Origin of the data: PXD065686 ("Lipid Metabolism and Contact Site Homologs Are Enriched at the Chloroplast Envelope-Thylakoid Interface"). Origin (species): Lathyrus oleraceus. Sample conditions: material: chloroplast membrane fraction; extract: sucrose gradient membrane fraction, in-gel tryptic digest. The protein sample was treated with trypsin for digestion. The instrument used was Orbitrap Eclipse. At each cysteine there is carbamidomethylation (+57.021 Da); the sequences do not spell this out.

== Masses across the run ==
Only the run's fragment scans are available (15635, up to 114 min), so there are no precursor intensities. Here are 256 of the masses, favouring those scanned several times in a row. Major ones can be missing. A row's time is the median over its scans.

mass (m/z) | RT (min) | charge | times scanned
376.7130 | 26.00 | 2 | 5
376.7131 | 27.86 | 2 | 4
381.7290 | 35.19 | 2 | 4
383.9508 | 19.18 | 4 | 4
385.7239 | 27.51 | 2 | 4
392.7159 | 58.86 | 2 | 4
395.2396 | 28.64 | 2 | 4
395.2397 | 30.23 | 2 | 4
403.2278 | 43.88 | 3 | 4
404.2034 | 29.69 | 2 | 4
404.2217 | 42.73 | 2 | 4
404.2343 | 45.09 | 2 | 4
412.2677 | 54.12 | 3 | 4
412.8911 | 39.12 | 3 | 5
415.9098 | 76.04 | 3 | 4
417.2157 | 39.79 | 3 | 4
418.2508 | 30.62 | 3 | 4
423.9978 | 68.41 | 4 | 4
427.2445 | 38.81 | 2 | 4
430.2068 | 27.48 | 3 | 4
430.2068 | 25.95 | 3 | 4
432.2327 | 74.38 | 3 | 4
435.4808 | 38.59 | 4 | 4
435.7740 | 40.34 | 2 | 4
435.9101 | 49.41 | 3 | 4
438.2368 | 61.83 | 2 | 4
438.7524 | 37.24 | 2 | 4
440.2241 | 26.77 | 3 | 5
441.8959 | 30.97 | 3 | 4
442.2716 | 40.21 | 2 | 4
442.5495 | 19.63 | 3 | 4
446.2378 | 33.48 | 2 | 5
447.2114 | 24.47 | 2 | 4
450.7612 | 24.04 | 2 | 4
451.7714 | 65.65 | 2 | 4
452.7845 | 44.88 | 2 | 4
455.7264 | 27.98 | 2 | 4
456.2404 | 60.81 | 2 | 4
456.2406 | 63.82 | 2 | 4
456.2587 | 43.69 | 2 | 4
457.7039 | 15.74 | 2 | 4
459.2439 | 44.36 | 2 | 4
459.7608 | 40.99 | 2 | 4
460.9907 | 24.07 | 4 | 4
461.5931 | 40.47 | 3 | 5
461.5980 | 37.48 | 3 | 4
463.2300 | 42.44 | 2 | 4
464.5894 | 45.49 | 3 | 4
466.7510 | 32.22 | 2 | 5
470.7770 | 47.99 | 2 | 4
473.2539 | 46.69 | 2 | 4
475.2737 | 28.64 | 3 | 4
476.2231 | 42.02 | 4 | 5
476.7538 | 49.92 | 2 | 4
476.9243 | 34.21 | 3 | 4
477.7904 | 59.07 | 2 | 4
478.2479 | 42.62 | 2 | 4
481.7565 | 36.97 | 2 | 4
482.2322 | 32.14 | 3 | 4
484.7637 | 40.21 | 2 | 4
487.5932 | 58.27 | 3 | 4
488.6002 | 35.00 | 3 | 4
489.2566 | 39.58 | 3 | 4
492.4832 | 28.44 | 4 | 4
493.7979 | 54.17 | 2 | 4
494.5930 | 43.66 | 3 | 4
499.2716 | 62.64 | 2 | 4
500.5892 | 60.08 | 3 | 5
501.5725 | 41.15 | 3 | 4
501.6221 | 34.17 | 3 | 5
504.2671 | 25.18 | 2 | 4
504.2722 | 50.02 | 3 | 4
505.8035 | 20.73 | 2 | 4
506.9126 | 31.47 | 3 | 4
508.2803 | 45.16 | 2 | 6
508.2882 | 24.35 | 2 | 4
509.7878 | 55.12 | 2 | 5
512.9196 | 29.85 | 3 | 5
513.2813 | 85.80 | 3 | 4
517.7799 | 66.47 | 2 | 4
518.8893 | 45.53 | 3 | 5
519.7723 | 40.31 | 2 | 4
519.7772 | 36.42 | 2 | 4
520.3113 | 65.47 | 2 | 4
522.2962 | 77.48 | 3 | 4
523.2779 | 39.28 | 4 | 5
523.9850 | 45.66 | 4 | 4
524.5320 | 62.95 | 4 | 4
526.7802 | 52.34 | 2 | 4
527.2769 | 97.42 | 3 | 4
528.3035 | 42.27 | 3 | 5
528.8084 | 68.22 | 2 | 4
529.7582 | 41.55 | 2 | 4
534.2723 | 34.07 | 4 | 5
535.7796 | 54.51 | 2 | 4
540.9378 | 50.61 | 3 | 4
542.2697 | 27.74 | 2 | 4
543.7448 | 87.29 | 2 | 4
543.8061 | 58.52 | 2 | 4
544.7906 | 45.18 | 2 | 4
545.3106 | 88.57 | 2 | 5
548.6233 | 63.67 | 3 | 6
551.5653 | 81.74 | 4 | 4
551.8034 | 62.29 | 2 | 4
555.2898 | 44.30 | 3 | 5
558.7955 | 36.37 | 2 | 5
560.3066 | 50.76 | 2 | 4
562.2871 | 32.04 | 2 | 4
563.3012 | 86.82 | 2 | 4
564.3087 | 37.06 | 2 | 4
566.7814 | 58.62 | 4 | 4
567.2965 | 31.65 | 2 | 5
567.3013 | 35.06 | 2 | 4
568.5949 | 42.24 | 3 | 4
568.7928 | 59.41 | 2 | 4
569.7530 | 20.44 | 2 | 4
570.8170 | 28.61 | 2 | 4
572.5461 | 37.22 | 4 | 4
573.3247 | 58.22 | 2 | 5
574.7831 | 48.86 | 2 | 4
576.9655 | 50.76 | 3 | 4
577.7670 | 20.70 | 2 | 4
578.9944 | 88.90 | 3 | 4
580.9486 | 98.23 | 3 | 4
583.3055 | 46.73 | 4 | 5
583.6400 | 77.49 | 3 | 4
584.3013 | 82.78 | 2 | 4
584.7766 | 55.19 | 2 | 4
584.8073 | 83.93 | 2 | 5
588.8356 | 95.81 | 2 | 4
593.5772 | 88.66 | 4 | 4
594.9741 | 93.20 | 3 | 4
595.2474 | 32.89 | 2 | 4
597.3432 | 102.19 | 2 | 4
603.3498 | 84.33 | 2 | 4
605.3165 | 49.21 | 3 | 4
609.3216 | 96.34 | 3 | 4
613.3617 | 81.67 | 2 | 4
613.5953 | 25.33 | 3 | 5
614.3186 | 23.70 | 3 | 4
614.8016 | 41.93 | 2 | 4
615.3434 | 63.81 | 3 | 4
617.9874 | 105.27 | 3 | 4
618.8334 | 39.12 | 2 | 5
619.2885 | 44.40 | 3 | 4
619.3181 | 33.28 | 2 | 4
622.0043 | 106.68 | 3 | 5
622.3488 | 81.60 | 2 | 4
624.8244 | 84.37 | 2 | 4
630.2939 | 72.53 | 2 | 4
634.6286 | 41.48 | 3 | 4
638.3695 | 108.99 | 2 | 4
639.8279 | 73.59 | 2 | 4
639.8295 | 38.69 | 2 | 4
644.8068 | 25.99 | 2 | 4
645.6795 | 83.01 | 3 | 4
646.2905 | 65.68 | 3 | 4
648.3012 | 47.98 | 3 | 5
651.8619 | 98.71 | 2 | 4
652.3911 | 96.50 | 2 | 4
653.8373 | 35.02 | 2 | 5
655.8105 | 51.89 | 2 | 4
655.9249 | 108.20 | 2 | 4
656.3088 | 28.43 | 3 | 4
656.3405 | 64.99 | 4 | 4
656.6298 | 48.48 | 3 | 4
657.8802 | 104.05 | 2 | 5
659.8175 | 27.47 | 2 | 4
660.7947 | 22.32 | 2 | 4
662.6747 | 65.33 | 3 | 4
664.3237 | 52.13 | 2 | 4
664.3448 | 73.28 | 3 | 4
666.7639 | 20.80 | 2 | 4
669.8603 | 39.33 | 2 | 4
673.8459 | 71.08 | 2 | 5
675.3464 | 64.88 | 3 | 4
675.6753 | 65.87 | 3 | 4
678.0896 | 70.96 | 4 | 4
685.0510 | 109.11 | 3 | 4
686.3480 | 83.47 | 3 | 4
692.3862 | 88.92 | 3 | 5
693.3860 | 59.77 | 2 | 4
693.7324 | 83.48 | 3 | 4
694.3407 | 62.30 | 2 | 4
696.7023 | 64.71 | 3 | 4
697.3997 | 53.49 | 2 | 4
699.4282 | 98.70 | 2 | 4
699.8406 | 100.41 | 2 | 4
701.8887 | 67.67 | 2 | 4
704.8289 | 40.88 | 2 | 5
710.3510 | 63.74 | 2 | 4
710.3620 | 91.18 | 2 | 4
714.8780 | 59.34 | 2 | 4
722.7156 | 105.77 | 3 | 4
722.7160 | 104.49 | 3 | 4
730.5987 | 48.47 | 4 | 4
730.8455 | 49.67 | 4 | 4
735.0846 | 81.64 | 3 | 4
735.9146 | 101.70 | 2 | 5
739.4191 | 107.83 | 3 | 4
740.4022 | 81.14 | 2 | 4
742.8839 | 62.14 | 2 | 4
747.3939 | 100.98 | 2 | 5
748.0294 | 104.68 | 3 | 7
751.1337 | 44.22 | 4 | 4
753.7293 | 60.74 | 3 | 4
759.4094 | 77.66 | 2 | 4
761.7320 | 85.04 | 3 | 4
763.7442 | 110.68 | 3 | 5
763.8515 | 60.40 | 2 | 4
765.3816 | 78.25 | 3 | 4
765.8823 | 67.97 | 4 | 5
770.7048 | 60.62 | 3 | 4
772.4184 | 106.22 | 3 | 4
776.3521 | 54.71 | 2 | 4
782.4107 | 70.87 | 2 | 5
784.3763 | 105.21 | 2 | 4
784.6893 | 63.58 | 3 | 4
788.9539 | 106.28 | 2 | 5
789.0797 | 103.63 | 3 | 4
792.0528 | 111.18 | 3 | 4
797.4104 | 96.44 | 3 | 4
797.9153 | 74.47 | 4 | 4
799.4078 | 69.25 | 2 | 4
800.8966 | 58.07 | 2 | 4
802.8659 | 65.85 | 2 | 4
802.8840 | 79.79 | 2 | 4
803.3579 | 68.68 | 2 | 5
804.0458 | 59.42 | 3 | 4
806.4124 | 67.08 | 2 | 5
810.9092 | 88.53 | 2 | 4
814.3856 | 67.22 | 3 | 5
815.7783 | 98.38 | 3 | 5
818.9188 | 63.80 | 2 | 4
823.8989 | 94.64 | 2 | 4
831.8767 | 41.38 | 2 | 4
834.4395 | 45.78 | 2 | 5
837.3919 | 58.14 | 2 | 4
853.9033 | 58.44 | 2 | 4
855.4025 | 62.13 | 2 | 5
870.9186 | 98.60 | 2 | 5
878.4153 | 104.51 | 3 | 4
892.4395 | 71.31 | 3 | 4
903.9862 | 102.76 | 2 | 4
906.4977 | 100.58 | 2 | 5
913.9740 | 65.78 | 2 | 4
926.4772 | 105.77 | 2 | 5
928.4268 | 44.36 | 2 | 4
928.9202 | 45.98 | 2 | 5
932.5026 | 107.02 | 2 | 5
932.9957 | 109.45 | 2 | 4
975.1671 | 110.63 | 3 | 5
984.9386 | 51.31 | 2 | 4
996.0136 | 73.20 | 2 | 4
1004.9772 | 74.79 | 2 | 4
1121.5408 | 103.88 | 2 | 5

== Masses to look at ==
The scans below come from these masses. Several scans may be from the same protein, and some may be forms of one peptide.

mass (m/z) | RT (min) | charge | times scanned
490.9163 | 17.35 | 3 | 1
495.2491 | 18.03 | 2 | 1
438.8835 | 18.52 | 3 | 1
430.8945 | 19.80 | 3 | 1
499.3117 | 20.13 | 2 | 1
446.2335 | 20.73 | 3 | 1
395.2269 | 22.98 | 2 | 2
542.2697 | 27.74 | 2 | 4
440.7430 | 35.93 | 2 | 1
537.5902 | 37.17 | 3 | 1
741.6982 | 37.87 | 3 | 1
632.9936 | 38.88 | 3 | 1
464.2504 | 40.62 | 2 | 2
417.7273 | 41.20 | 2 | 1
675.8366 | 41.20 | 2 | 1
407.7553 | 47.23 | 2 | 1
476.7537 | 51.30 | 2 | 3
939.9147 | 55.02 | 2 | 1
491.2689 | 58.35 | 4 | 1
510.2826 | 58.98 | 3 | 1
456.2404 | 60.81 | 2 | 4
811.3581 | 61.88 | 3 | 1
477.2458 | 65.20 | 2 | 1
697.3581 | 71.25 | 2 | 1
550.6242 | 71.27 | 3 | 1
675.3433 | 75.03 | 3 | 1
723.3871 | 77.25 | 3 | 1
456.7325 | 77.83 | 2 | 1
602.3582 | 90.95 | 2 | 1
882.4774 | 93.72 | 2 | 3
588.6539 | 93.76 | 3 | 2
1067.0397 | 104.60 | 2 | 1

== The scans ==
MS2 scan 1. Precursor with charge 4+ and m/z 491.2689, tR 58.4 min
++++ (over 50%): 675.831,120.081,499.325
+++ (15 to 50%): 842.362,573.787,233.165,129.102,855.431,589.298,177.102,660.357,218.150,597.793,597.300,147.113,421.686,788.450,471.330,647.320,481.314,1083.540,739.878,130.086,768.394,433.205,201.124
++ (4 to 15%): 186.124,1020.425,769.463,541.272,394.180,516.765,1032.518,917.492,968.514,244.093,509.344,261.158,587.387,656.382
Labelled peaks: y1 +K 147.113, y2 +A 218.150, y6 660.357, y7 +K 788.450, y8 +E 917.492, y9 +D 1032.518, y9^2 516.765, y10^2 +N 573.787, y11^2 +F 647.320, y12^2 +G 675.831, y15^3 +SAL 541.272, b5 499.325, y1-H2O 129.102, y1-NH3 130.086, y2-NH3 201.124, b5-H2O 481.314, a5 471.330, imm F 120.081
Best hit: KVLSALGFNDEKAEEIAK (prob. 0.99)
From: Clp R domain-containing protein (KIW84_013161, A0A9D5BJT6)

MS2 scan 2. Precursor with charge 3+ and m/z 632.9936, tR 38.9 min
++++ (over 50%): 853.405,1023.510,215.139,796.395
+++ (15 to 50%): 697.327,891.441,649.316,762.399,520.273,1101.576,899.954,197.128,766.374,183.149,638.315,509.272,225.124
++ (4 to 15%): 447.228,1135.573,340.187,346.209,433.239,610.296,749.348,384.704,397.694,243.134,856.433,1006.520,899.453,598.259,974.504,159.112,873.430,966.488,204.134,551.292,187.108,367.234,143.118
Labelled peaks: y2 +GK 204.134, y4 +TQ 433.239, y5 +S 520.273, y6 +E 649.316, y7 +I 762.399, y8 +E 891.441, y10 +PI 1101.576, y10^2 551.292, y17^2 899.453, b2 +VS 187.108, b7 697.327, b8 +V 796.395, b9^2 +P 447.228, b11 +IE 1135.573, y8-H2O 873.430, a2 159.112, int. VP 197.128, int. PIE 340.187
Best hit: VSGSTHQVPIEIESTQGK (prob. 0.99)
From: Small ribosomal subunit protein uS7c (rps7, Q6KGX3)
Apparently also in the isolation window: EIGLSQEYAQK (2+), giving b2 243.134, y3 346.209, y4 509.272, y5 638.315, y6 766.374, y7 853.405, y8 966.488, y9 1023.510

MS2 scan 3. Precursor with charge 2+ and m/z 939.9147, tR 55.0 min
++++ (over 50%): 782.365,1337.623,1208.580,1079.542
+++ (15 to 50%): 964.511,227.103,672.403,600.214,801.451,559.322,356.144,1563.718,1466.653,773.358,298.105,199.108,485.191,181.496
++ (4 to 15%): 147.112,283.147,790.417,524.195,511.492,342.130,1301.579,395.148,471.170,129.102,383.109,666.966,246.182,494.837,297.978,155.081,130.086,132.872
Labelled peaks: y1 +K 147.112, y2 +V 246.182, y5 +NQA 559.322, y6 +L 672.403, y7 +E 801.451, y8 +Y 964.511, y9 +D 1079.542, y10 +E 1208.580, y11 +E 1337.623, y12 +E 1466.653, y13 +P 1563.718, y13^2 782.365, y1-H2O 129.102, y1-NH3 130.086, y13-H2O^2 773.358, b3-H2O 298.105, b5-H2O 524.195, int. PE-CO 199.108, int. PE 227.103, int. DPE 342.130, int. PEE 356.144, int. DPEE 471.170, int. PEEE 485.191, int. PEEED 600.214
Best hit: EADPEEEDYELNQAVK (prob. 0.99)
From: K(+) efflux antiporter 3 (KIW84_072687, A0A9D4VLY1)

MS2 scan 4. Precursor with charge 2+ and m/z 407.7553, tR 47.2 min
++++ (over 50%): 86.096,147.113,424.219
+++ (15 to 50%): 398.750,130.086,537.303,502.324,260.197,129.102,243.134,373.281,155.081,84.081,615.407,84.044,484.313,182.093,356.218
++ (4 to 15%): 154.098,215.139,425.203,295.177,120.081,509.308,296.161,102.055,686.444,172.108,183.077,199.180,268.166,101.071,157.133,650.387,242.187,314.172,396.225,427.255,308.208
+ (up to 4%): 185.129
Labelled peaks: y1 +K 147.113, y2 +L 260.197, y3 +L 373.281, y4 +E 502.324, y5 +L 615.407, y5^2 308.208, y6 +A 686.444, y1-H2O 129.102, y1-NH3 130.086, y2-H2O 242.187, y4-H2O 484.313, b2-H2O 182.093, b2-NH3 183.077, b3-H2O 295.177, b3-NH3 296.161, b4-H2O 424.219, b4-NH3 425.203, b5-H2O 537.303, b6-H2O 650.387, a1 101.071, a2 172.108, parent-H2O^2 398.750, int. AL-CO 157.133, int. AL 185.129, int. LE-CO 215.139, int. LE 243.134, int. ALE 314.172, int. LEL 356.218, int. ALEL 427.255, imm E-H2O 84.044, imm K-NH3 84.081, imm L/I 86.096, imm E 102.055
Best hit: QALELLK (prob. 0.99)
From: Uncharacterized protein (KIW84_064008, A0A9D4WBJ9)

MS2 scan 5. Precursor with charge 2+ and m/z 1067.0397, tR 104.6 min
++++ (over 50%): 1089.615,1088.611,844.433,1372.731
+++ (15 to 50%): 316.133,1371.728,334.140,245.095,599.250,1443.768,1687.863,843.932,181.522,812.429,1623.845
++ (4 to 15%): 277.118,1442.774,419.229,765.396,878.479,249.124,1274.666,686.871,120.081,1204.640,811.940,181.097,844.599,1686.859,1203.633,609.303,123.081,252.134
Labelled peaks: y5 609.303, y7 +GV 765.396, y8 +L 878.479, y10 +PI 1088.611, y11 +D 1203.633, y12 +A 1274.666, y13 +P 1371.728, y14 +A 1442.774, y16 +PM[Oxidation] 1686.859, y16^2 843.932, b2 +FE 277.118, b3 +G 334.140, b3-H2O 316.133, a2 249.124, int. PM[Oxidation] 245.095, int. PM[Oxidation]APAD 599.250, imm F 120.081, y10 iso1 1089.615, y11 iso1 1204.640, y13 iso1 1372.731
Best hit: FEGIPM[Oxidation]APADPILGVSEAFR (prob. 0.99)
From: Aspartate aminotransferase (KIW84_060753, A0A9D4W2A0)

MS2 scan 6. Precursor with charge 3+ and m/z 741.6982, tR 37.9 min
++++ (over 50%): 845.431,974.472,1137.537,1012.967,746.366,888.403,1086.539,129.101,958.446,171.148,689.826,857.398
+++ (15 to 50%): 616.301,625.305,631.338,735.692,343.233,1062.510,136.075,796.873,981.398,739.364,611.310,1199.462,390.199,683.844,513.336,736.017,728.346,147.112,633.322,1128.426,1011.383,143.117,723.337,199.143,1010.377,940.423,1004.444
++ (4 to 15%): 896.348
Labelled peaks: y1 +K 147.112, y3 +NE 390.199, y5 +LQ 631.338, y6 +D 746.366, y7 +V 845.431, y8 +E 974.472, y9 +Y 1137.537, y10^2 +K 633.322, y11^2 +T 683.844, y16^2 1012.967, y17^2 +V 1062.510, b2 +VV 199.143, b7 857.398, b8 +T 958.446, b9 +K 1086.539, b10^2 +Y 625.305, b11^2 +E 689.826, b12^2 +V 739.364, b13^2 +D 796.873, y1-H2O 129.101, b10-H2O^2 616.301, a2 171.148, parent-H2O^3 735.692, parent-NH3^3 736.017, imm Y 136.075
Best hit: VVEERDETKYEVDLQNEK (prob. 0.99)
From: Uncharacterized protein (KIW84_064008, A0A9D4WBJ9)

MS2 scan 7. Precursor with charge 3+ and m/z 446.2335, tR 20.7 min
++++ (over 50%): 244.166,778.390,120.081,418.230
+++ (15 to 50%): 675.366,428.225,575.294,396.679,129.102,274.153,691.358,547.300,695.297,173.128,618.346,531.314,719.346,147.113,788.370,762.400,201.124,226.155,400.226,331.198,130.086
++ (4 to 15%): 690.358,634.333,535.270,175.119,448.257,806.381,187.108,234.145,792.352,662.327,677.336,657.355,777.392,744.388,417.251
Labelled peaks: y1 +K 147.113, y2 +P 244.166, y3 +S 331.198, y4 +S 418.230, y5 +L 531.314, y6 +S 618.346, y7 +G 675.366, y8 +S 762.400, b4 428.225, b5 +F 575.294, b6 +S 662.327, b7 +G 719.346, b8 +S 806.381, y1-H2O 129.102, y1-NH3 130.086, y2-H2O 226.155, y7-H2O 657.355, y8-H2O 744.388, b8-H2O 788.370, a5 547.300, a6 634.333, a8 778.390, int. SL-CO 173.128, int. SL 201.124, imm F 120.081
Best hit: PRSSFSGSLSSPK (prob. 0.99)
From: Outer envelope pore protein 16, chloroplastic (OEP16, Q41050)

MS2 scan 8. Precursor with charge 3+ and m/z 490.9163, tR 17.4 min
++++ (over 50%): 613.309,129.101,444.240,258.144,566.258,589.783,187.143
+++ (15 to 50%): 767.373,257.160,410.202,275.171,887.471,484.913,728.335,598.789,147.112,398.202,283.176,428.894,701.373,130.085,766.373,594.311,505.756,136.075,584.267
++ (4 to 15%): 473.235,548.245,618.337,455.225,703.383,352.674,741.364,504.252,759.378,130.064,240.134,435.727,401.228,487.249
Labelled peaks: y1 +K 147.112, y2 +Q 275.171, y4 +PD 487.249, y7 +PFR 887.471, y7^2 444.240, y10^2 +GKD 594.311, y11^3 +P 428.894, b6 584.267, b11^2 598.789, y1-H2O 129.101, y1-NH3 130.085, y2-H2O 257.160, y2-NH3 258.144, y7-NH3^2 435.727, b6-H2O 566.258, b11-H2O^2 589.783, parent-H2O^3 484.913, int. PGK 283.176, int. PGKD 398.202, int. PFR 401.228, int. PFRPD 613.309, int. PFRPDQ 741.364
Best hit: EGPGKDPFRPDQK (prob. 0.90)
From: Zeta-carotene desaturase (KIW84_063968, A0A9D5A5I4)

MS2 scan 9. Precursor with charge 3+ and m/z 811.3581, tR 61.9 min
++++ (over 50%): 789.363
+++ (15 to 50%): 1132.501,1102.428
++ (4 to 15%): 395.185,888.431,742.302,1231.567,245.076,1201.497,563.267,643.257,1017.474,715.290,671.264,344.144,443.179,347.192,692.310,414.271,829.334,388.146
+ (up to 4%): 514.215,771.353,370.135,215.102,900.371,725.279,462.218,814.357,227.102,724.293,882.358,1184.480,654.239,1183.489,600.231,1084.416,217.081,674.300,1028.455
Labelled peaks: y3 +AEK 347.192, y4 +D 462.218, y5 +T 563.267, y6 +E 692.310, y7 +P 789.363, y7^2 395.185, y8 +V 888.431, y9 +E 1017.474, y10 +D 1132.501, y11 +V 1231.567, b4 388.146, b6 +PD 600.231, b7 +A 671.264, b8 +A 742.302, b9 +S 829.334, b10 +A 900.371, b12 +SD 1102.428, b13 +V 1201.497, y6-H2O 674.300, y7-H2O 771.353, b4-H2O 370.135, b7-NH3 654.239, b8-H2O 724.293, b8-NH3 725.279, b10-H2O 882.358, b12-H2O 1084.416, b13-H2O 1183.489, b13-NH3 1184.480, int. DV 215.102, int. TD 217.081, int. PE 227.102, int. DE 245.076, int. VDE 344.144, int. PETD 443.179, int. PETDA 514.215, int. PETDAE 643.257
Best hit: ADSNPDAASASDVVDEVPETDAEK (prob. 0.99)
From: 60S ribosomal protein L19 (KIW84_025144, A0A9D4YIQ2)

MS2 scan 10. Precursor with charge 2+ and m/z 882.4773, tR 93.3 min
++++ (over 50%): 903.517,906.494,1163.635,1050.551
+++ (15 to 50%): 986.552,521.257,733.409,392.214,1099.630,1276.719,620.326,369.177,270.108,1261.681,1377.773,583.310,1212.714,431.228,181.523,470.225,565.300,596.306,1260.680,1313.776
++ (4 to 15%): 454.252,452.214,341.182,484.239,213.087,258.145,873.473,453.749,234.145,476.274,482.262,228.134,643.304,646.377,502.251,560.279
Labelled peaks: y2 +SK 234.145, y4 +GT 392.214, y5 +E 521.257, y6 +V 620.326, y7 +L 733.409, y9 +GI 903.517, y10 +M[Oxidation] 1050.551, y11 +L 1163.635, y12 +L 1276.719, y13 +T 1377.773, b3 +VGT 258.145, y10-CH4SO 986.552, y11-CH4SO 1099.630, y12-CH4SO 1212.714, y13-CH4SO 1313.776, b4-H2O 369.177, b5-H2O 470.225, b6-H2O 583.310, parent-H2O^2 873.473
Best hit: VGTETLLM[Oxidation]GILVEGTSK (prob. 0.99)
From: Clp R domain-containing protein (KIW84_013161, A0A9D5BJT6)

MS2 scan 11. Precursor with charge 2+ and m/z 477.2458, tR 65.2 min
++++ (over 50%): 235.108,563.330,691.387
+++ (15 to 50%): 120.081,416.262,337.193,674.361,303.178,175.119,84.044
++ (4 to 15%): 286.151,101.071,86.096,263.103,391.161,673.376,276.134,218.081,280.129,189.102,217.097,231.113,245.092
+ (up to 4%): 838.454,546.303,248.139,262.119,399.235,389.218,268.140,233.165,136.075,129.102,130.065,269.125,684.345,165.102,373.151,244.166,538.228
Labelled peaks: y1 +R 175.119, y2 +Q 303.178, y3 +I 416.262, y4 +F 563.330, y5 +Q 691.387, y6 +F 838.454, b2 +N[Deamidated]F 263.103, b3 +Q 391.161, b4 +F 538.228, y2-NH3 286.151, y3-NH3 399.235, y4-NH3 546.303, y5-NH3 674.361, b2-H2O 245.092, b3-H2O 373.151, a2 235.108, int. FQ-CO 248.139, int. FQ 276.134, int. QFI 389.218, imm Q-NH3 84.044, imm L/I 86.096, imm Q 101.071, imm F 120.081
Best hit: N[Deamidated]FQFIQR (prob. 0.99)
From: Uncharacterized protein (KIW84_076220, A0A9D4VXI3)

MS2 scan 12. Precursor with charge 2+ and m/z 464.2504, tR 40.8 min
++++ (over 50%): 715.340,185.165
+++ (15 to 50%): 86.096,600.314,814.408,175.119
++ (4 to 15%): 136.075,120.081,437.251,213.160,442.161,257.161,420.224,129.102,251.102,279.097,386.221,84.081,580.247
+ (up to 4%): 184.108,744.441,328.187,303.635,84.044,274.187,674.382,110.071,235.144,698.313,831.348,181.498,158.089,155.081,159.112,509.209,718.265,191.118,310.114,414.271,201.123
Labelled peaks: y1 +R 175.119, y2 +V 274.187, y3 +Y 437.251, y4 +Y 600.314, y5 +D 715.340, y6 +V 814.408, b2 +LV 213.160, b3 +D 328.187, y2-NH3 257.161, y3-NH3 420.224, y5-NH3 698.313, a2 185.165, int. DY-CO 251.102, int. DY 279.097, int. DYY 442.161, imm L/I 86.096, imm Y 136.075
Best hit: LVDYYVR (prob. 0.99)
From: Sedoheptulose-1,7-bisphosphatase, chloroplastic (KIW84_053711, A0A9D4WVP7)

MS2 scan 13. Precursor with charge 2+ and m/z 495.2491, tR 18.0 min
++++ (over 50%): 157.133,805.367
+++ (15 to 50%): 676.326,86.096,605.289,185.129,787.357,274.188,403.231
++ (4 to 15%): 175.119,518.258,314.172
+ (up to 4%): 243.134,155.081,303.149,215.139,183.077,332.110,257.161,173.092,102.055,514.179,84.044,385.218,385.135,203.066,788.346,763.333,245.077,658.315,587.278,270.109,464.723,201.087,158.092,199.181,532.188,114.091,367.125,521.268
Labelled peaks: y1 +R 175.119, y2 +V 274.188, y3 +E 403.231, y4 +D 518.258, y5 +S 605.289, y5^2 303.149, y6 +A 676.326, y7 +E 805.367, b2 +AI 185.129, b3 +E 314.172, y1-NH3 158.092, y2-NH3 257.161, y3-H2O 385.218, y6-H2O 658.315, y7-H2O 787.357, y7-NH3 788.346, a2 157.133, int. EA-CO 173.092, int. EA-H2O 183.077, int. EA 201.087, int. SD 203.066, int. IE-CO 215.139, int. IE 243.134, int. DE 245.077, int. SDE 332.110, imm E-H2O 84.044, imm L/I 86.096, imm E 102.055
Best hit: AIEASDEVR (prob. 0.99)
From: 60S ribosomal protein L19 (KIW84_025144, A0A9D4YIQ2)

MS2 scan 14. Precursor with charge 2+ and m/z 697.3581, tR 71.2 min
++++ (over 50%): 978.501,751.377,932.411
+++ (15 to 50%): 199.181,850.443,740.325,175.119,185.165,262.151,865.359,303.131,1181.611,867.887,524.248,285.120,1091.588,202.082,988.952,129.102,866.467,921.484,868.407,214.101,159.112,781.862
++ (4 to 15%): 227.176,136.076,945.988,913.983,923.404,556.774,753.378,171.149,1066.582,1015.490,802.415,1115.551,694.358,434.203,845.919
Labelled peaks: y1 +R 175.119, y2 +S 262.151, y4 +GD 434.203, y6 +FL 694.358, y7 +G 751.377, y8 +V 850.443, y9 +A 921.484, y10 +G 978.501, y11 +L 1091.588, b2 +SN 202.082, b3 +T 303.131, b3-H2O 285.120, b12-NH3 1115.551
Best hit: SNTLGAVGFLGDSR (prob. 0.99)
From: DNA-binding protein SMUBP-2 (KIW84_063217, A0A9D4W8C7)
Apparently also in the isolation window: VIDSLINYETVK (2+), giving y6 753.378, y7 866.467, y9 1066.582, y10 1181.611

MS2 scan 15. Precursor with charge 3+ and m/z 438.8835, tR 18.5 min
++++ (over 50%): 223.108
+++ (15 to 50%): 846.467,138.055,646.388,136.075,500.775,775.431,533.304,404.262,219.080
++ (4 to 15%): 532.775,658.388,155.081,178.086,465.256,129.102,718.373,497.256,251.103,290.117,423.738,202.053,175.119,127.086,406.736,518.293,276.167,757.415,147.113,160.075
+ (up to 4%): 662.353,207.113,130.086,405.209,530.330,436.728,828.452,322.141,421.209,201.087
Labelled peaks: y1 +K 147.113, y3 +TR 404.262, y4 +E 533.304, y5 +L 646.388, y6 +E 775.431, y7 +A 846.467, y7^2 423.738, y8^2 +M[Oxidation] 497.256, y9^2 +A 532.775, b2 +SY 251.103, b3 +A 322.141, y1-H2O 129.102, y1-NH3 130.086, y6-H2O 757.415, y7-H2O 828.452, y8-CH4SO^2 465.256, y9-CH4SO^2 500.775, a2 223.108, int. AE 201.087, int. AM[Oxidation] 219.080, int. AM[Oxidation]A 290.117, imm Y 136.075
Best hit: SYAM[Oxidation]AELETRK (prob. 0.99)
From: Clp R domain-containing protein (KIW84_013161, A0A9D5BJT6)

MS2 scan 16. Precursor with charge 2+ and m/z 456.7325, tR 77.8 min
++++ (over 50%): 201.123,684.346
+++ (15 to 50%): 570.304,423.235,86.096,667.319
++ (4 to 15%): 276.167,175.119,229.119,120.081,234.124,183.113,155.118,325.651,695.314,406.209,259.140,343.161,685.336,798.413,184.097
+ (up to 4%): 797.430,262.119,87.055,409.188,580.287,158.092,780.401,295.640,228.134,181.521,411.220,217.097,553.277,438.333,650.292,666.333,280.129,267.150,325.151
Labelled peaks: y1 +R 175.119, y2 +T 276.167, y3 +F 423.235, y4 +F 570.304, y5 +N 684.346, y6 +L 797.430, b2 +N[Deamidated]L 229.119, b3 +N 343.161, y1-NH3 158.092, y2-NH3 259.140, y3-NH3 406.209, y4-NH3 553.277, y5-H2O 666.333, y5-NH3 667.319, y6-NH3 780.401, b3-H2O 325.151, a2 201.123, int. LN 228.134, int. NF-CO 234.124, int. NF 262.119, int. NFF 409.188, imm L/I 86.096, imm N 87.055, imm F 120.081
Best hit: N[Deamidated]LNFFTR (prob. 0.98)
From: Uncharacterized protein (KIW84_076220, A0A9D4VXI3)

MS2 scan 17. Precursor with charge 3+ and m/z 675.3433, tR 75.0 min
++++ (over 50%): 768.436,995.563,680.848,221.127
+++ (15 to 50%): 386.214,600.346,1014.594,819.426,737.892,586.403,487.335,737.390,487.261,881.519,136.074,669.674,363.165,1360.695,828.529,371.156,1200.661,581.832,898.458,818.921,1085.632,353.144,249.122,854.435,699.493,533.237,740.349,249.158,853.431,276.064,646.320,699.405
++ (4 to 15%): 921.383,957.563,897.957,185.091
Labelled peaks: y4 487.335, y5 +V 586.403, y6 +L 699.493, y7 +E 828.529, y9 +GE 1014.594, y10 +A 1085.632, y11 +D 1200.661, y12 +C 1360.695, y12^2 680.848, y13^2 +I 737.390, y14^2 +Y 818.921, y15^2 +A 854.435, y16^2 +S 897.957, b4-NH3 371.156, b5-H2O 533.237, b6-H2O 646.320, b8-H2O 921.383, int. CD 276.064, imm Y 136.074, y13^2 iso1 737.892, y14^2 iso1 819.426, y16^2 iso1 898.458
Best hit: QTSAYICDAGEELVALRK (prob. 0.99)
From: Zeta-carotene desaturase (KIW84_063968, A0A9D5A5I4)

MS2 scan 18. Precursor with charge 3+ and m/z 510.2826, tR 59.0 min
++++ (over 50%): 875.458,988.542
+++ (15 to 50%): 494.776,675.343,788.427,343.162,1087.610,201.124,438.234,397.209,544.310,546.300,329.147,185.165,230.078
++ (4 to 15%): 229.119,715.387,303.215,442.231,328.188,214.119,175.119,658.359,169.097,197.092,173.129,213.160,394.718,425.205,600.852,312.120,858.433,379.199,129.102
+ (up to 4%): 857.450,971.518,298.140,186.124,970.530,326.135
Labelled peaks: y1 +R 175.119, y2 +K 303.215, y4 +NE 546.300, y5 +E 675.343, y6 +L 788.427, y6^2 394.718, y7 +S 875.458, y7^2 438.234, y8 +L 988.542, y8^2 494.776, y9 +V 1087.610, y9^2 544.310, y10^2 +L 600.852, y11^2 +D 658.359, y12^2 +N 715.387, b2 +VN 214.119, b3 +D 329.147, b4 +L 442.231, y7-H2O 857.450, y7-NH3 858.433, y8-H2O 970.530, y8-NH3 971.518, b2-NH3 197.092, b3-NH3 312.120, b4-NH3 425.205, a2 186.124, int. LS-CO 173.129, int. LV-CO 185.165, int. LS 201.124, int. LV 213.160, int. DL 229.119, int. ND 230.078, int. DLV 328.188, int. NDL 343.162
Best hit: VNDLVLSLENEKR (prob. 0.99)
From: Uncharacterized protein (KIW84_064008, A0A9D4WBJ9)

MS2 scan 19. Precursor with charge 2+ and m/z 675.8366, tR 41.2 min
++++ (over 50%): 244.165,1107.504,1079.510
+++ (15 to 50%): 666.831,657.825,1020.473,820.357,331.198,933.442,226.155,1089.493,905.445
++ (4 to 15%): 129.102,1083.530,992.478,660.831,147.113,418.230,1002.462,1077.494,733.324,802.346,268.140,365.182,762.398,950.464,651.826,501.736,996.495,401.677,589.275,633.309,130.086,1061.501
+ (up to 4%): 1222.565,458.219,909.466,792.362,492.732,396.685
Labelled peaks: y1 +K 147.113, y2 +P 244.165, y3 +S 331.198, y4 +S 418.230, y8 762.398, b6 589.275, b8 +SG 733.324, b9 +S 820.357, b10 +L 933.442, b11 +S 1020.473, b12 +S 1107.504, y1-H2O 129.102, y1-NH3 130.086, y2-H2O 226.155, b9-H2O 802.346, b11-H2O 1002.462, b12-H2O 1089.493, a9 792.362, a10 905.445, a11 992.478, a12 1079.510, parent-H2O^2 666.831
Best hit: M[Oxidation]PSGSISGSLSSPK (prob. 0.85); alternatively other (prob. 0.15)
From: Outer envelope pore protein 16 (KIW84_057846, A0A9D4X498)

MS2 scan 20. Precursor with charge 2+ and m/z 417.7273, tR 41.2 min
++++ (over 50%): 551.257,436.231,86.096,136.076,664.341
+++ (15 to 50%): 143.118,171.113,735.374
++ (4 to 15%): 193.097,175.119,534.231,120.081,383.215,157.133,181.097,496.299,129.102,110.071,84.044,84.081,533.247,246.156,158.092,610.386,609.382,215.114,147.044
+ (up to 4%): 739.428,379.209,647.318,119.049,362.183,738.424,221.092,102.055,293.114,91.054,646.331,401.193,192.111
Labelled peaks: y1 +R 175.119, y4 +NDF 551.257, y5 +I 664.341, b2 +GI 171.113, y1-NH3 158.092, y4-H2O 533.247, y4-NH3 534.231, y5-H2O 646.331, y5-NH3 647.318, a2 143.118, imm L/I 86.096, imm F 120.081
Best hit: GIINDFR (prob. 0.20); alternatively GILNDFR (prob. 0.20); alternatively other (prob. 0.60)
I/L variants: identical fragment masses.
From: SP-RING-type domain-containing protein (KIW84_025386, A0A9D5BDK6), if the peptide is right
Apparently also in the isolation window: YQGYELIHAR (3+), giving y2 246.156, y3 383.215, y4 496.299, y5 609.382, y6 738.424

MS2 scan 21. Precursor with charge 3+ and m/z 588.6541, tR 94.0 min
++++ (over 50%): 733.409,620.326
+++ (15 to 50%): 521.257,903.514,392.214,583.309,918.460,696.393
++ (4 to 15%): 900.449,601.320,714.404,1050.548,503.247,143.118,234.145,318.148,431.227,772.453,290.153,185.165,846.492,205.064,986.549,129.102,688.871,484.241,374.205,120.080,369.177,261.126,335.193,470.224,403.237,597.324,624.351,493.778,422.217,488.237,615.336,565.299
The same neutral mass as scan 10, at another charge. The peaks in common include that scan's y2, y4, y5, y6, y7, y9 and y10.
Labelled peaks: y2 +SK 234.145, y3 +T 335.193, y4 +G 392.214, y5 +E 521.257, y6 +V 620.326, y7 +L 733.409, y8 +I 846.492, y9 +G 903.514, y10 +M[Oxidation] 1050.548, b5 488.237, b6 +L 601.320, b7 +L 714.404, b9 +M[Oxidation]G 918.460, y4-H2O 374.205, y5-H2O 503.247, y10-CH4SO 986.549, b4-H2O 369.177, b5-H2O 470.224, b6-H2O 583.309, b7-H2O 696.393, b9-H2O 900.449, a2 129.102, int. M[Oxidation]G 205.064, int. LM[Oxidation] 261.126, int. LM[Oxidation]G 318.148
Best hit: VGTETLLM[Oxidation]GILVEGTSK (prob. 0.99)
From: Clp R domain-containing protein (KIW84_013161, A0A9D5BJT6)

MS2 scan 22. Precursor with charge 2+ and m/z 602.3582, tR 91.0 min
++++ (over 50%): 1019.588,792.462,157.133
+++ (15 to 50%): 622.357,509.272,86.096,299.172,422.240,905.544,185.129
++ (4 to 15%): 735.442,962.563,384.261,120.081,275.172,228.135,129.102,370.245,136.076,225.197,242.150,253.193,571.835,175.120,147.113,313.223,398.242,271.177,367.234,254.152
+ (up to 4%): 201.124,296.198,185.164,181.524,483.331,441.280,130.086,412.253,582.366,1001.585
Labelled peaks: y1 +K 147.113, y3 +GA 275.172, y4 +F 422.240, y5 +S 509.272, y6 +L 622.357, y7 +L 735.442, y8 +G 792.462, y9 +L 905.544, y10 +G 962.563, y11 +G 1019.588, b2 +AL 185.129, b3 +G 242.150, b4 +G 299.172, b5 +L 412.253, b7 +GL 582.366, y1-H2O 129.102, y1-NH3 130.086, y2-NH3 201.124, y11-H2O 1001.585, a2 157.133, a4 271.177, a5 384.261, int. LGG 228.135, imm L/I 86.096, imm F 120.081
Best hit: ALGGLGLLSFGAK (prob. 0.99)
From: K(+) efflux antiporter 3 (KIW84_072687, A0A9D4VLY1)

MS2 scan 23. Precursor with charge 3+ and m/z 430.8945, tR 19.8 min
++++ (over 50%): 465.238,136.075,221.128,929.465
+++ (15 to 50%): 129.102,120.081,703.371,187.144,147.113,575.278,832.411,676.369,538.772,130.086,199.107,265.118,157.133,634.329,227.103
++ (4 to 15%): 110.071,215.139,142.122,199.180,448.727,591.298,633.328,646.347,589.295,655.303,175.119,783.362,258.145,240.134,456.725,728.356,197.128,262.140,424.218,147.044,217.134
Labelled peaks: y1 +K 147.113, y5 575.278, y6 +K 703.371, y7 +E 832.411, y8 +P 929.465, y8^2 465.238, y9^2 +F 538.772, y10^2 +T 589.295, b2 +IT 215.139, y1-H2O 129.102, y1-NH3 130.086, y2-NH3 258.145, y8-NH3^2 456.725, b2-H2O 197.128, a2 187.144, int. PE-CO 199.107, int. PE 227.103, int. PEKGNE 655.303, imm F 120.081
Best hit: ITFPEKGNEQK (prob. 0.99)
From: J domain-containing protein (KIW84_076706, A0A9D5A1I4)

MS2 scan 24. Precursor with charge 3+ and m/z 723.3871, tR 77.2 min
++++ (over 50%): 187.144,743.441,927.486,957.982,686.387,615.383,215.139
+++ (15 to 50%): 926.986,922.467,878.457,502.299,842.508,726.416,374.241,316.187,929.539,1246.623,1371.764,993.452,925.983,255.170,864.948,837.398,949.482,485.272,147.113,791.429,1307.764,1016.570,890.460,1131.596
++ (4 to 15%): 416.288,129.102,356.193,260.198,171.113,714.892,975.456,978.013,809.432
Labelled peaks: y1 +K 147.113, y2 +L 260.198, y3 +N 374.241, y4 +Q 502.299, y5 +I 615.383, y6 +Q 743.441, y7 +V 842.508, y8 +S 929.539, y9 +S 1016.570, y10 +D 1131.596, y11 +D 1246.623, y16^2 878.457, y17^2 +P 926.986, b2 +TL 215.139, b3 +T 316.187, b8 809.432, y1-H2O 129.102, y4-NH3 485.272, y6-NH3 726.416, b8-H2O 791.429, a2 187.144, int. IQN 356.193, y17^2 iso1 927.486
Best hit: TLTPPPTTIDDSSVQIQNLK (prob. 0.99)
From: Uncharacterized protein (KIW84_064008, A0A9D4WBJ9)

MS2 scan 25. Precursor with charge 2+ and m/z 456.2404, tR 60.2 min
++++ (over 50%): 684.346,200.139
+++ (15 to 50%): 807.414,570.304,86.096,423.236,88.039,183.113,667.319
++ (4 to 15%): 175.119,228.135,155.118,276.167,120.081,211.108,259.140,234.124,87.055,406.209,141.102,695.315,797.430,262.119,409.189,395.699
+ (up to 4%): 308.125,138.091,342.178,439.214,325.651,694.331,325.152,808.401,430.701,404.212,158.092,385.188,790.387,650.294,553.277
Relative to scan 16, this peptide measures about 0.98 Da lighter. The peaks in common include that scan's y1, y2, y3, y4, y5 and y6. Shifted by that mass: scan 16's b2 to 228.135, b3 to 342.178.
Labelled peaks: y1 +R 175.119, y2 +T 276.167, y3 +F 423.236, y4 +F 570.304, y5 +N 684.346, y6 +L 797.430, b2 +NL 228.135, b3 +N 342.178, y1-NH3 158.092, y2-NH3 259.140, y3-NH3 406.209, y4-NH3 553.277, y5-NH3 667.319, b2-NH3 211.108, b3-NH3 325.152, a1 87.055, a2 200.139, int. NF-CO 234.124, int. NF 262.119, int. NFF 409.189, imm L/I 86.096, imm F 120.081
Best hit: NLNFFTR (prob. 0.99)
From: Uncharacterized protein (KIW84_076220, A0A9D4VXI3)

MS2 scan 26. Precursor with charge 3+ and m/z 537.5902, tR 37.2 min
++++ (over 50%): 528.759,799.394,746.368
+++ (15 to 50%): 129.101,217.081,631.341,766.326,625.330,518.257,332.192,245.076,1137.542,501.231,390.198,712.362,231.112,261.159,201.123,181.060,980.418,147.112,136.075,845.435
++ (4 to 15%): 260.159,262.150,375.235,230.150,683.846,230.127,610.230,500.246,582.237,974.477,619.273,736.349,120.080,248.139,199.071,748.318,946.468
Relative to scan 6, this peptide measures about 612.32 Da lighter. The peaks in common include scan 6's y1, y3, y5, y6, y7, y8, y9 and y11^2. Moved by the same mass: scan 6's b7 to 245.076 (b2 here).
Labelled peaks: y1 +K 147.112, y3 +NE 390.198, y4 +Q 518.257, y5 +L 631.341, y6 +D 746.368, y7 +V 845.435, y8 +E 974.477, y9 +Y 1137.542, y11^2 +TK 683.846, b2 +DE 245.076, b6 766.326, b8 +VD 980.418, y1-H2O 129.101, y4-H2O 500.246, y4-NH3 501.231, b5-H2O 619.273, b6-H2O 748.318, a2 217.081, int. TK 230.150, imm Y 136.075
Best hit: DETKYEVDLQNEK (prob. 0.99)
From: Uncharacterized protein (KIW84_064008, A0A9D4WBJ9)
Apparently also in the isolation window: QFSSSYLSR (2+), giving y2 262.150, y3 375.235, y5 625.330, y6 712.362, y7 799.394, y8 946.468

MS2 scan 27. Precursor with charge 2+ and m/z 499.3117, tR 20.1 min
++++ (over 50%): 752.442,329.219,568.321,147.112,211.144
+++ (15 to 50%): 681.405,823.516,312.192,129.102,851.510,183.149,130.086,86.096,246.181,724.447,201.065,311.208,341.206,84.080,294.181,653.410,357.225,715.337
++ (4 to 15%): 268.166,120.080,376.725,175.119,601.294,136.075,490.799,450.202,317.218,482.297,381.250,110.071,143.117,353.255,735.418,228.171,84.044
Labelled peaks: y1 +K 147.112, y2 +V 246.181, y3 +A 317.218, b3 +RVT 357.225, b5 +PN 568.321, b6 +L 681.405, b6^2 341.206, b7 +A 752.442, b7^2 376.725, b8 +V 851.510, y1-H2O 129.102, y1-NH3 130.086, y2-H2O 228.171, b7-NH3 735.418, a6 653.410, a7 724.447, a8 823.516, parent-NH3^2 490.799, imm K-NH3 84.080, imm L/I 86.096
Best hit: RVTPNLAVK (prob. 0.99)
From: Small ribosomal subunit protein uS7c (rps7, Q6KGX3)

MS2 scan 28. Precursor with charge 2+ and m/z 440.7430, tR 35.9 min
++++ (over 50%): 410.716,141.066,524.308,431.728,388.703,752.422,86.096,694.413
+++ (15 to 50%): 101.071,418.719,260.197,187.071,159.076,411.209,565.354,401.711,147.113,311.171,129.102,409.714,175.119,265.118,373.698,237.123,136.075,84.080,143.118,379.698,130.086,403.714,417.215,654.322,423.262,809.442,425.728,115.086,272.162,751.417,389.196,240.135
Labelled peaks: y1 +K 147.113, y2 +L 260.197, y3 +Y 423.262, y4 +T 524.308, y6 +GI 694.413, y7 +N[Deamidated] 809.442, b2 +AN[Deamidated] 187.071, y1-H2O 129.102, y1-NH3 130.086, a2 159.076, int. GIT 272.162, imm K-NH3 84.080, imm L/I 86.096, imm Y 136.075
Best hit: AN[Deamidated]GITYLK (prob. 0.99)
From: Clp R domain-containing protein (KIW84_013161, A0A9D5BJT6)

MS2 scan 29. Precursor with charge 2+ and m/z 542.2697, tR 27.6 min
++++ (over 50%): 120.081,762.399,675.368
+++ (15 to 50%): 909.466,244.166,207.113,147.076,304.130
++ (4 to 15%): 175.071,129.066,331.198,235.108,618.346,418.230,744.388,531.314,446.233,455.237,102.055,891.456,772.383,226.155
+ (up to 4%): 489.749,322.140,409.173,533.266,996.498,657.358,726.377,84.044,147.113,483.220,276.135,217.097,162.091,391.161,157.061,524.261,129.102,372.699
Relative to scan 7, the neutral mass is about 253.15 Da lighter. The peaks in common include that scan's y1, y2, y3, y4, y5, y6, y7 and y8. Moved by the same mass: scan 7's b4 to 175.071 (b2 here), b5 to 322.140 (b3 here), b6 to 409.173 (b4 here).
Labelled peaks: y1 +K 147.113, y2 +P 244.166, y3 +S 331.198, y4 +S 418.230, y5 +L 531.314, y6 +S 618.346, y7 +G 675.368, y8 +S 762.399, y9 +F 909.466, y9^2 455.237, y10 +S 996.498, b2 +SS 175.071, b3 +F 322.140, b4 +S 409.173, y1-H2O 129.102, y2-H2O 226.155, y7-H2O 657.358, y8-H2O 744.388, y8-H2O^2 372.699, y9-H2O 891.456, y9-H2O^2 446.233, y10-H2O^2 489.749, b2-H2O 157.061, b3-H2O 304.130, b4-H2O 391.161, a2 147.076, parent-H2O^2 533.266, int. SF-CO 207.113, int. SF-H2O 217.097, int. SF 235.108, imm F 120.081
Best hit: SSFSGSLSSPK (prob. 0.99)
From: Outer envelope pore protein 16, chloroplastic (OEP16, Q41050)

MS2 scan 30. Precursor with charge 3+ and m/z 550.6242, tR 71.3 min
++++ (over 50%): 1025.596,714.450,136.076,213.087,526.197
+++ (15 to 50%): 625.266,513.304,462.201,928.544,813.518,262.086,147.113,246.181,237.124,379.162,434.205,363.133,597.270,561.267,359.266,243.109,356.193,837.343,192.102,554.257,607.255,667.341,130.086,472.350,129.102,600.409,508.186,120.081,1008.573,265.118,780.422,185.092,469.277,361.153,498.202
Labelled peaks: y1 +K 147.113, y2 +V 246.181, y3 +I 359.266, y4 +I 472.350, y5 +Q 600.409, y6 +N 714.450, y7 +V 813.518, y8 +D 928.544, y9 +P 1025.596, y9^2 513.304, b2 +YT 265.118, b4 +GG 379.162, b5 +M[Oxidation] 526.197, b6 +V 625.266, b8 +PD 837.343, y1-H2O 129.102, y1-NH3 130.086, y9-NH3 1008.573, b4-H2O 361.153, b5-CH4SO 462.201, b5-H2O 508.186, b6-CH4SO 561.267, b6-H2O 607.255, a2 237.124, a5 498.202, a6 597.270, int. PD-CO 185.092, int. PD 213.087, int. NQ 243.109, int. GGM[Oxidation] 262.086, int. NQI 356.193, int. TGGM[Oxidation] 363.133, int. NQII 469.277, int. PDVNQ 554.257, int. PDVNQI 667.341, imm Y 136.076
Best hit: YTGGM[Oxidation]VPDVNQIIVK (prob. 0.99)
From: Sedoheptulose-1,7-bisphosphatase, chloroplastic (KIW84_053711, A0A9D4WVP7)

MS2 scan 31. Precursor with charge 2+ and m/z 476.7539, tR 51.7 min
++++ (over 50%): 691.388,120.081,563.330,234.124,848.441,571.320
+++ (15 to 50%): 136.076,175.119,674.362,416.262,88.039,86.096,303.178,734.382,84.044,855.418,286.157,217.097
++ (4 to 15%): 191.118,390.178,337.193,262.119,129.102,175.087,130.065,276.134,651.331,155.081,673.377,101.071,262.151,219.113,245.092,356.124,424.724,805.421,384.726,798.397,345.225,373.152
Compared with scan 11, this peptide measures about 0.98 Da lighter. The peaks in common include scan 11's y1, y2, y3, y4 and y5. Shifted by that mass: that scan's b2 to 262.119, b3 to 390.178.
Labelled peaks: y1 +R 175.119, y2 +Q 303.178, y3 +I 416.262, y4 +F 563.330, y5 +Q 691.388, b2 +NF 262.119, b3 +Q 390.178, y5-NH3 674.362, b2-NH3 245.092, b3-NH3 373.152, a2 234.124, int. FQ 276.134, imm Q-NH3 84.044, imm L/I 86.096, imm Q 101.071, imm F 120.081
Best hit: NFQFIQR (prob. 0.99)
From: Uncharacterized protein (KIW84_076220, A0A9D4VXI3)

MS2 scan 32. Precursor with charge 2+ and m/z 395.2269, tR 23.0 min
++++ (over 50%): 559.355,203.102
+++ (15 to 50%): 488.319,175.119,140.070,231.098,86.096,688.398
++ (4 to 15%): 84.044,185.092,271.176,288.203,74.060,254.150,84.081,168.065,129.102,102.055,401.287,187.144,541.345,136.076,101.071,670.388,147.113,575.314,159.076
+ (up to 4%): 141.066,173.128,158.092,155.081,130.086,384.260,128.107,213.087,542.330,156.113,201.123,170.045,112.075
Labelled peaks: y1 +R 175.119, y2 +L 288.203, y3 +L 401.287, y4 +S 488.319, y5 +A 559.355, y6 +E 688.398, b2 +TE 231.098, y1-NH3 158.092, y2-NH3 271.176, y3-NH3 384.260, y5-H2O 541.345, y5-NH3 542.330, y6-H2O 670.388, b2-H2O 213.087, a1 74.060, a2 203.102, int. AS-H2O 141.066, int. AS 159.076, int. SL-CO 173.128, int. SL 201.123, imm E-H2O 84.044, imm L/I 86.096, imm E 102.055
Best hit: TEASLLR (prob. 0.99)
From: Zeta-carotene desaturase (KIW84_063968, A0A9D5A5I4)

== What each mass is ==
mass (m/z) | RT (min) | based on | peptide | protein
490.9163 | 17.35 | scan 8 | EGPGKDPFRPDQK | Zeta-carotene desaturase (A0A9D5A5I4)
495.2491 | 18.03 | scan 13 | AIEASDEVR | 60S ribosomal protein L19 (A0A9D4YIQ2)
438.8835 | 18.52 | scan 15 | SYAM[Oxidation]AELETRK | Clp R domain-containing protein (A0A9D5BJT6)
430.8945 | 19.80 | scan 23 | ITFPEKGNEQK | J domain-containing protein (A0A9D5A1I4)
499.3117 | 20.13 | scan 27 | RVTPNLAVK | rps7
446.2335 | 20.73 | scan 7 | PRSSFSGSLSSPK | OEP16
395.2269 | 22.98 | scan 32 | TEASLLR | Zeta-carotene desaturase (A0A9D5A5I4)
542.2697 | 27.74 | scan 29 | SSFSGSLSSPK | OEP16
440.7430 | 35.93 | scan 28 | AN[Deamidated]GITYLK | Clp R domain-containing protein (A0A9D5BJT6)
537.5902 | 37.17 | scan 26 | DETKYEVDLQNEK | Uncharacterized protein (A0A9D4WBJ9)
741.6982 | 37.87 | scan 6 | VVEERDETKYEVDLQNEK | Uncharacterized protein (A0A9D4WBJ9)
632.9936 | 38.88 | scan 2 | VSGSTHQVPIEIESTQGK | rps7
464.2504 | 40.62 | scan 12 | LVDYYVR | Sedoheptulose-1,7-bisphosphatase, chloroplastic (A0A9D4WVP7)
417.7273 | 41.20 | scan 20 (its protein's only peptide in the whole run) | GIINDFR (only a guess) | SP-RING-type domain-containing protein (A0A9D5BDK6), if the peptide is right (rests on one peptide)
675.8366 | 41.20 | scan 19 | M[Oxidation]PSGSISGSLSSPK | Outer envelope pore protein 16 (A0A9D4X498)
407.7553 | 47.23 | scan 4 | QALELLK | Uncharacterized protein (A0A9D4WBJ9)
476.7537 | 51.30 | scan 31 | NFQFIQR | Uncharacterized protein (A0A9D4VXI3)
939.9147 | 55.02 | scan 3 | EADPEEEDYELNQAVK | K(+) efflux antiporter 3 (A0A9D4VLY1)
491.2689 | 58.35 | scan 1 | KVLSALGFNDEKAEEIAK | Clp R domain-containing protein (A0A9D5BJT6)
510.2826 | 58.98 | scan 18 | VNDLVLSLENEKR | Uncharacterized protein (A0A9D4WBJ9)
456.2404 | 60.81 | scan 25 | NLNFFTR | Uncharacterized protein (A0A9D4VXI3)
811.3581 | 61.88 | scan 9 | ADSNPDAASASDVVDEVPETDAEK | 60S ribosomal protein L19 (A0A9D4YIQ2)
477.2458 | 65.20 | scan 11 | N[Deamidated]FQFIQR | Uncharacterized protein (A0A9D4VXI3)
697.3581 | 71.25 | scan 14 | SNTLGAVGFLGDSR | DNA-binding protein SMUBP-2 (A0A9D4W8C7)
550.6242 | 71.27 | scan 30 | YTGGM[Oxidation]VPDVNQIIVK | Sedoheptulose-1,7-bisphosphatase, chloroplastic (A0A9D4WVP7)
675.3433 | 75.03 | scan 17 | QTSAYICDAGEELVALRK | Zeta-carotene desaturase (A0A9D5A5I4)
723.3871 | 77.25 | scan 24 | TLTPPPTTIDDSSVQIQNLK | Uncharacterized protein (A0A9D4WBJ9)
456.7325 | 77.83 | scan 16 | N[Deamidated]LNFFTR | Uncharacterized protein (A0A9D4VXI3)
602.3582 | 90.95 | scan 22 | ALGGLGLLSFGAK | K(+) efflux antiporter 3 (A0A9D4VLY1)
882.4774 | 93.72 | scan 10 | VGTETLLM[Oxidation]GILVEGTSK | Clp R domain-containing protein (A0A9D5BJT6)
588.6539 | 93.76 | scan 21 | VGTETLLM[Oxidation]GILVEGTSK | Clp R domain-containing protein (A0A9D5BJT6)
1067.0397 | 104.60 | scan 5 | FEGIPM[Oxidation]APADPILGVSEAFR | Aspartate aminotransferase (A0A9D4W2A0)

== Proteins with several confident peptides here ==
- Scans 1, 10, 15, 21 and 28: 4 peptides of Clp R domain-containing protein (KIW84_013161, A0A9D5BJT6). These scans cover residues 104-114, 120-136, 143-150 and 217-234 of its 249 residues.
- Scans 2 and 27: 2 peptides of Small ribosomal subunit protein uS7c (rps7, Q6KGX3). These scans cover residues 69-77 and 81-98 of its 156 residues.
- Scans 3 and 22: 2 peptides of K(+) efflux antiporter 3 (KIW84_072687, A0A9D4VLY1). These scans cover residues 304-316 and 746-761 of its 794 residues.
- Scans 4, 6, 18, 24 and 26: 5 peptides of Uncharacterized protein (KIW84_064008, A0A9D4WBJ9). These scans cover residues 18-37, 103-133 and 585-591 of its 686 residues.
- Scans 7 and 29: 2 peptides of Outer envelope pore protein 16, chloroplastic (OEP16, Q41050). These scans cover residues 2-14 of its 146 residues.
- Scans 8, 17 and 32: 3 peptides of Zeta-carotene desaturase (KIW84_063968, A0A9D5A5I4). These scans cover residues 274-280, 495-507 and 537-554 of its 576 residues.
- Scans 9 and 13: 2 peptides of 60S ribosomal protein L19 (KIW84_025144, A0A9D4YIQ2). These scans cover residues 62-85 and 117-125 of its 220 residues.
- Scans 11, 16, 25 and 31: 2 peptides of Uncharacterized protein (KIW84_076220, A0A9D4VXI3). These scans cover residues 71-77 and 99-105 of its 135 residues.
- Scans 12 and 30: 2 peptides of Sedoheptulose-1,7-bisphosphatase, chloroplastic (KIW84_053711, A0A9D4WVP7). These scans cover residues 271-277 and 284-298 of its 387 residues.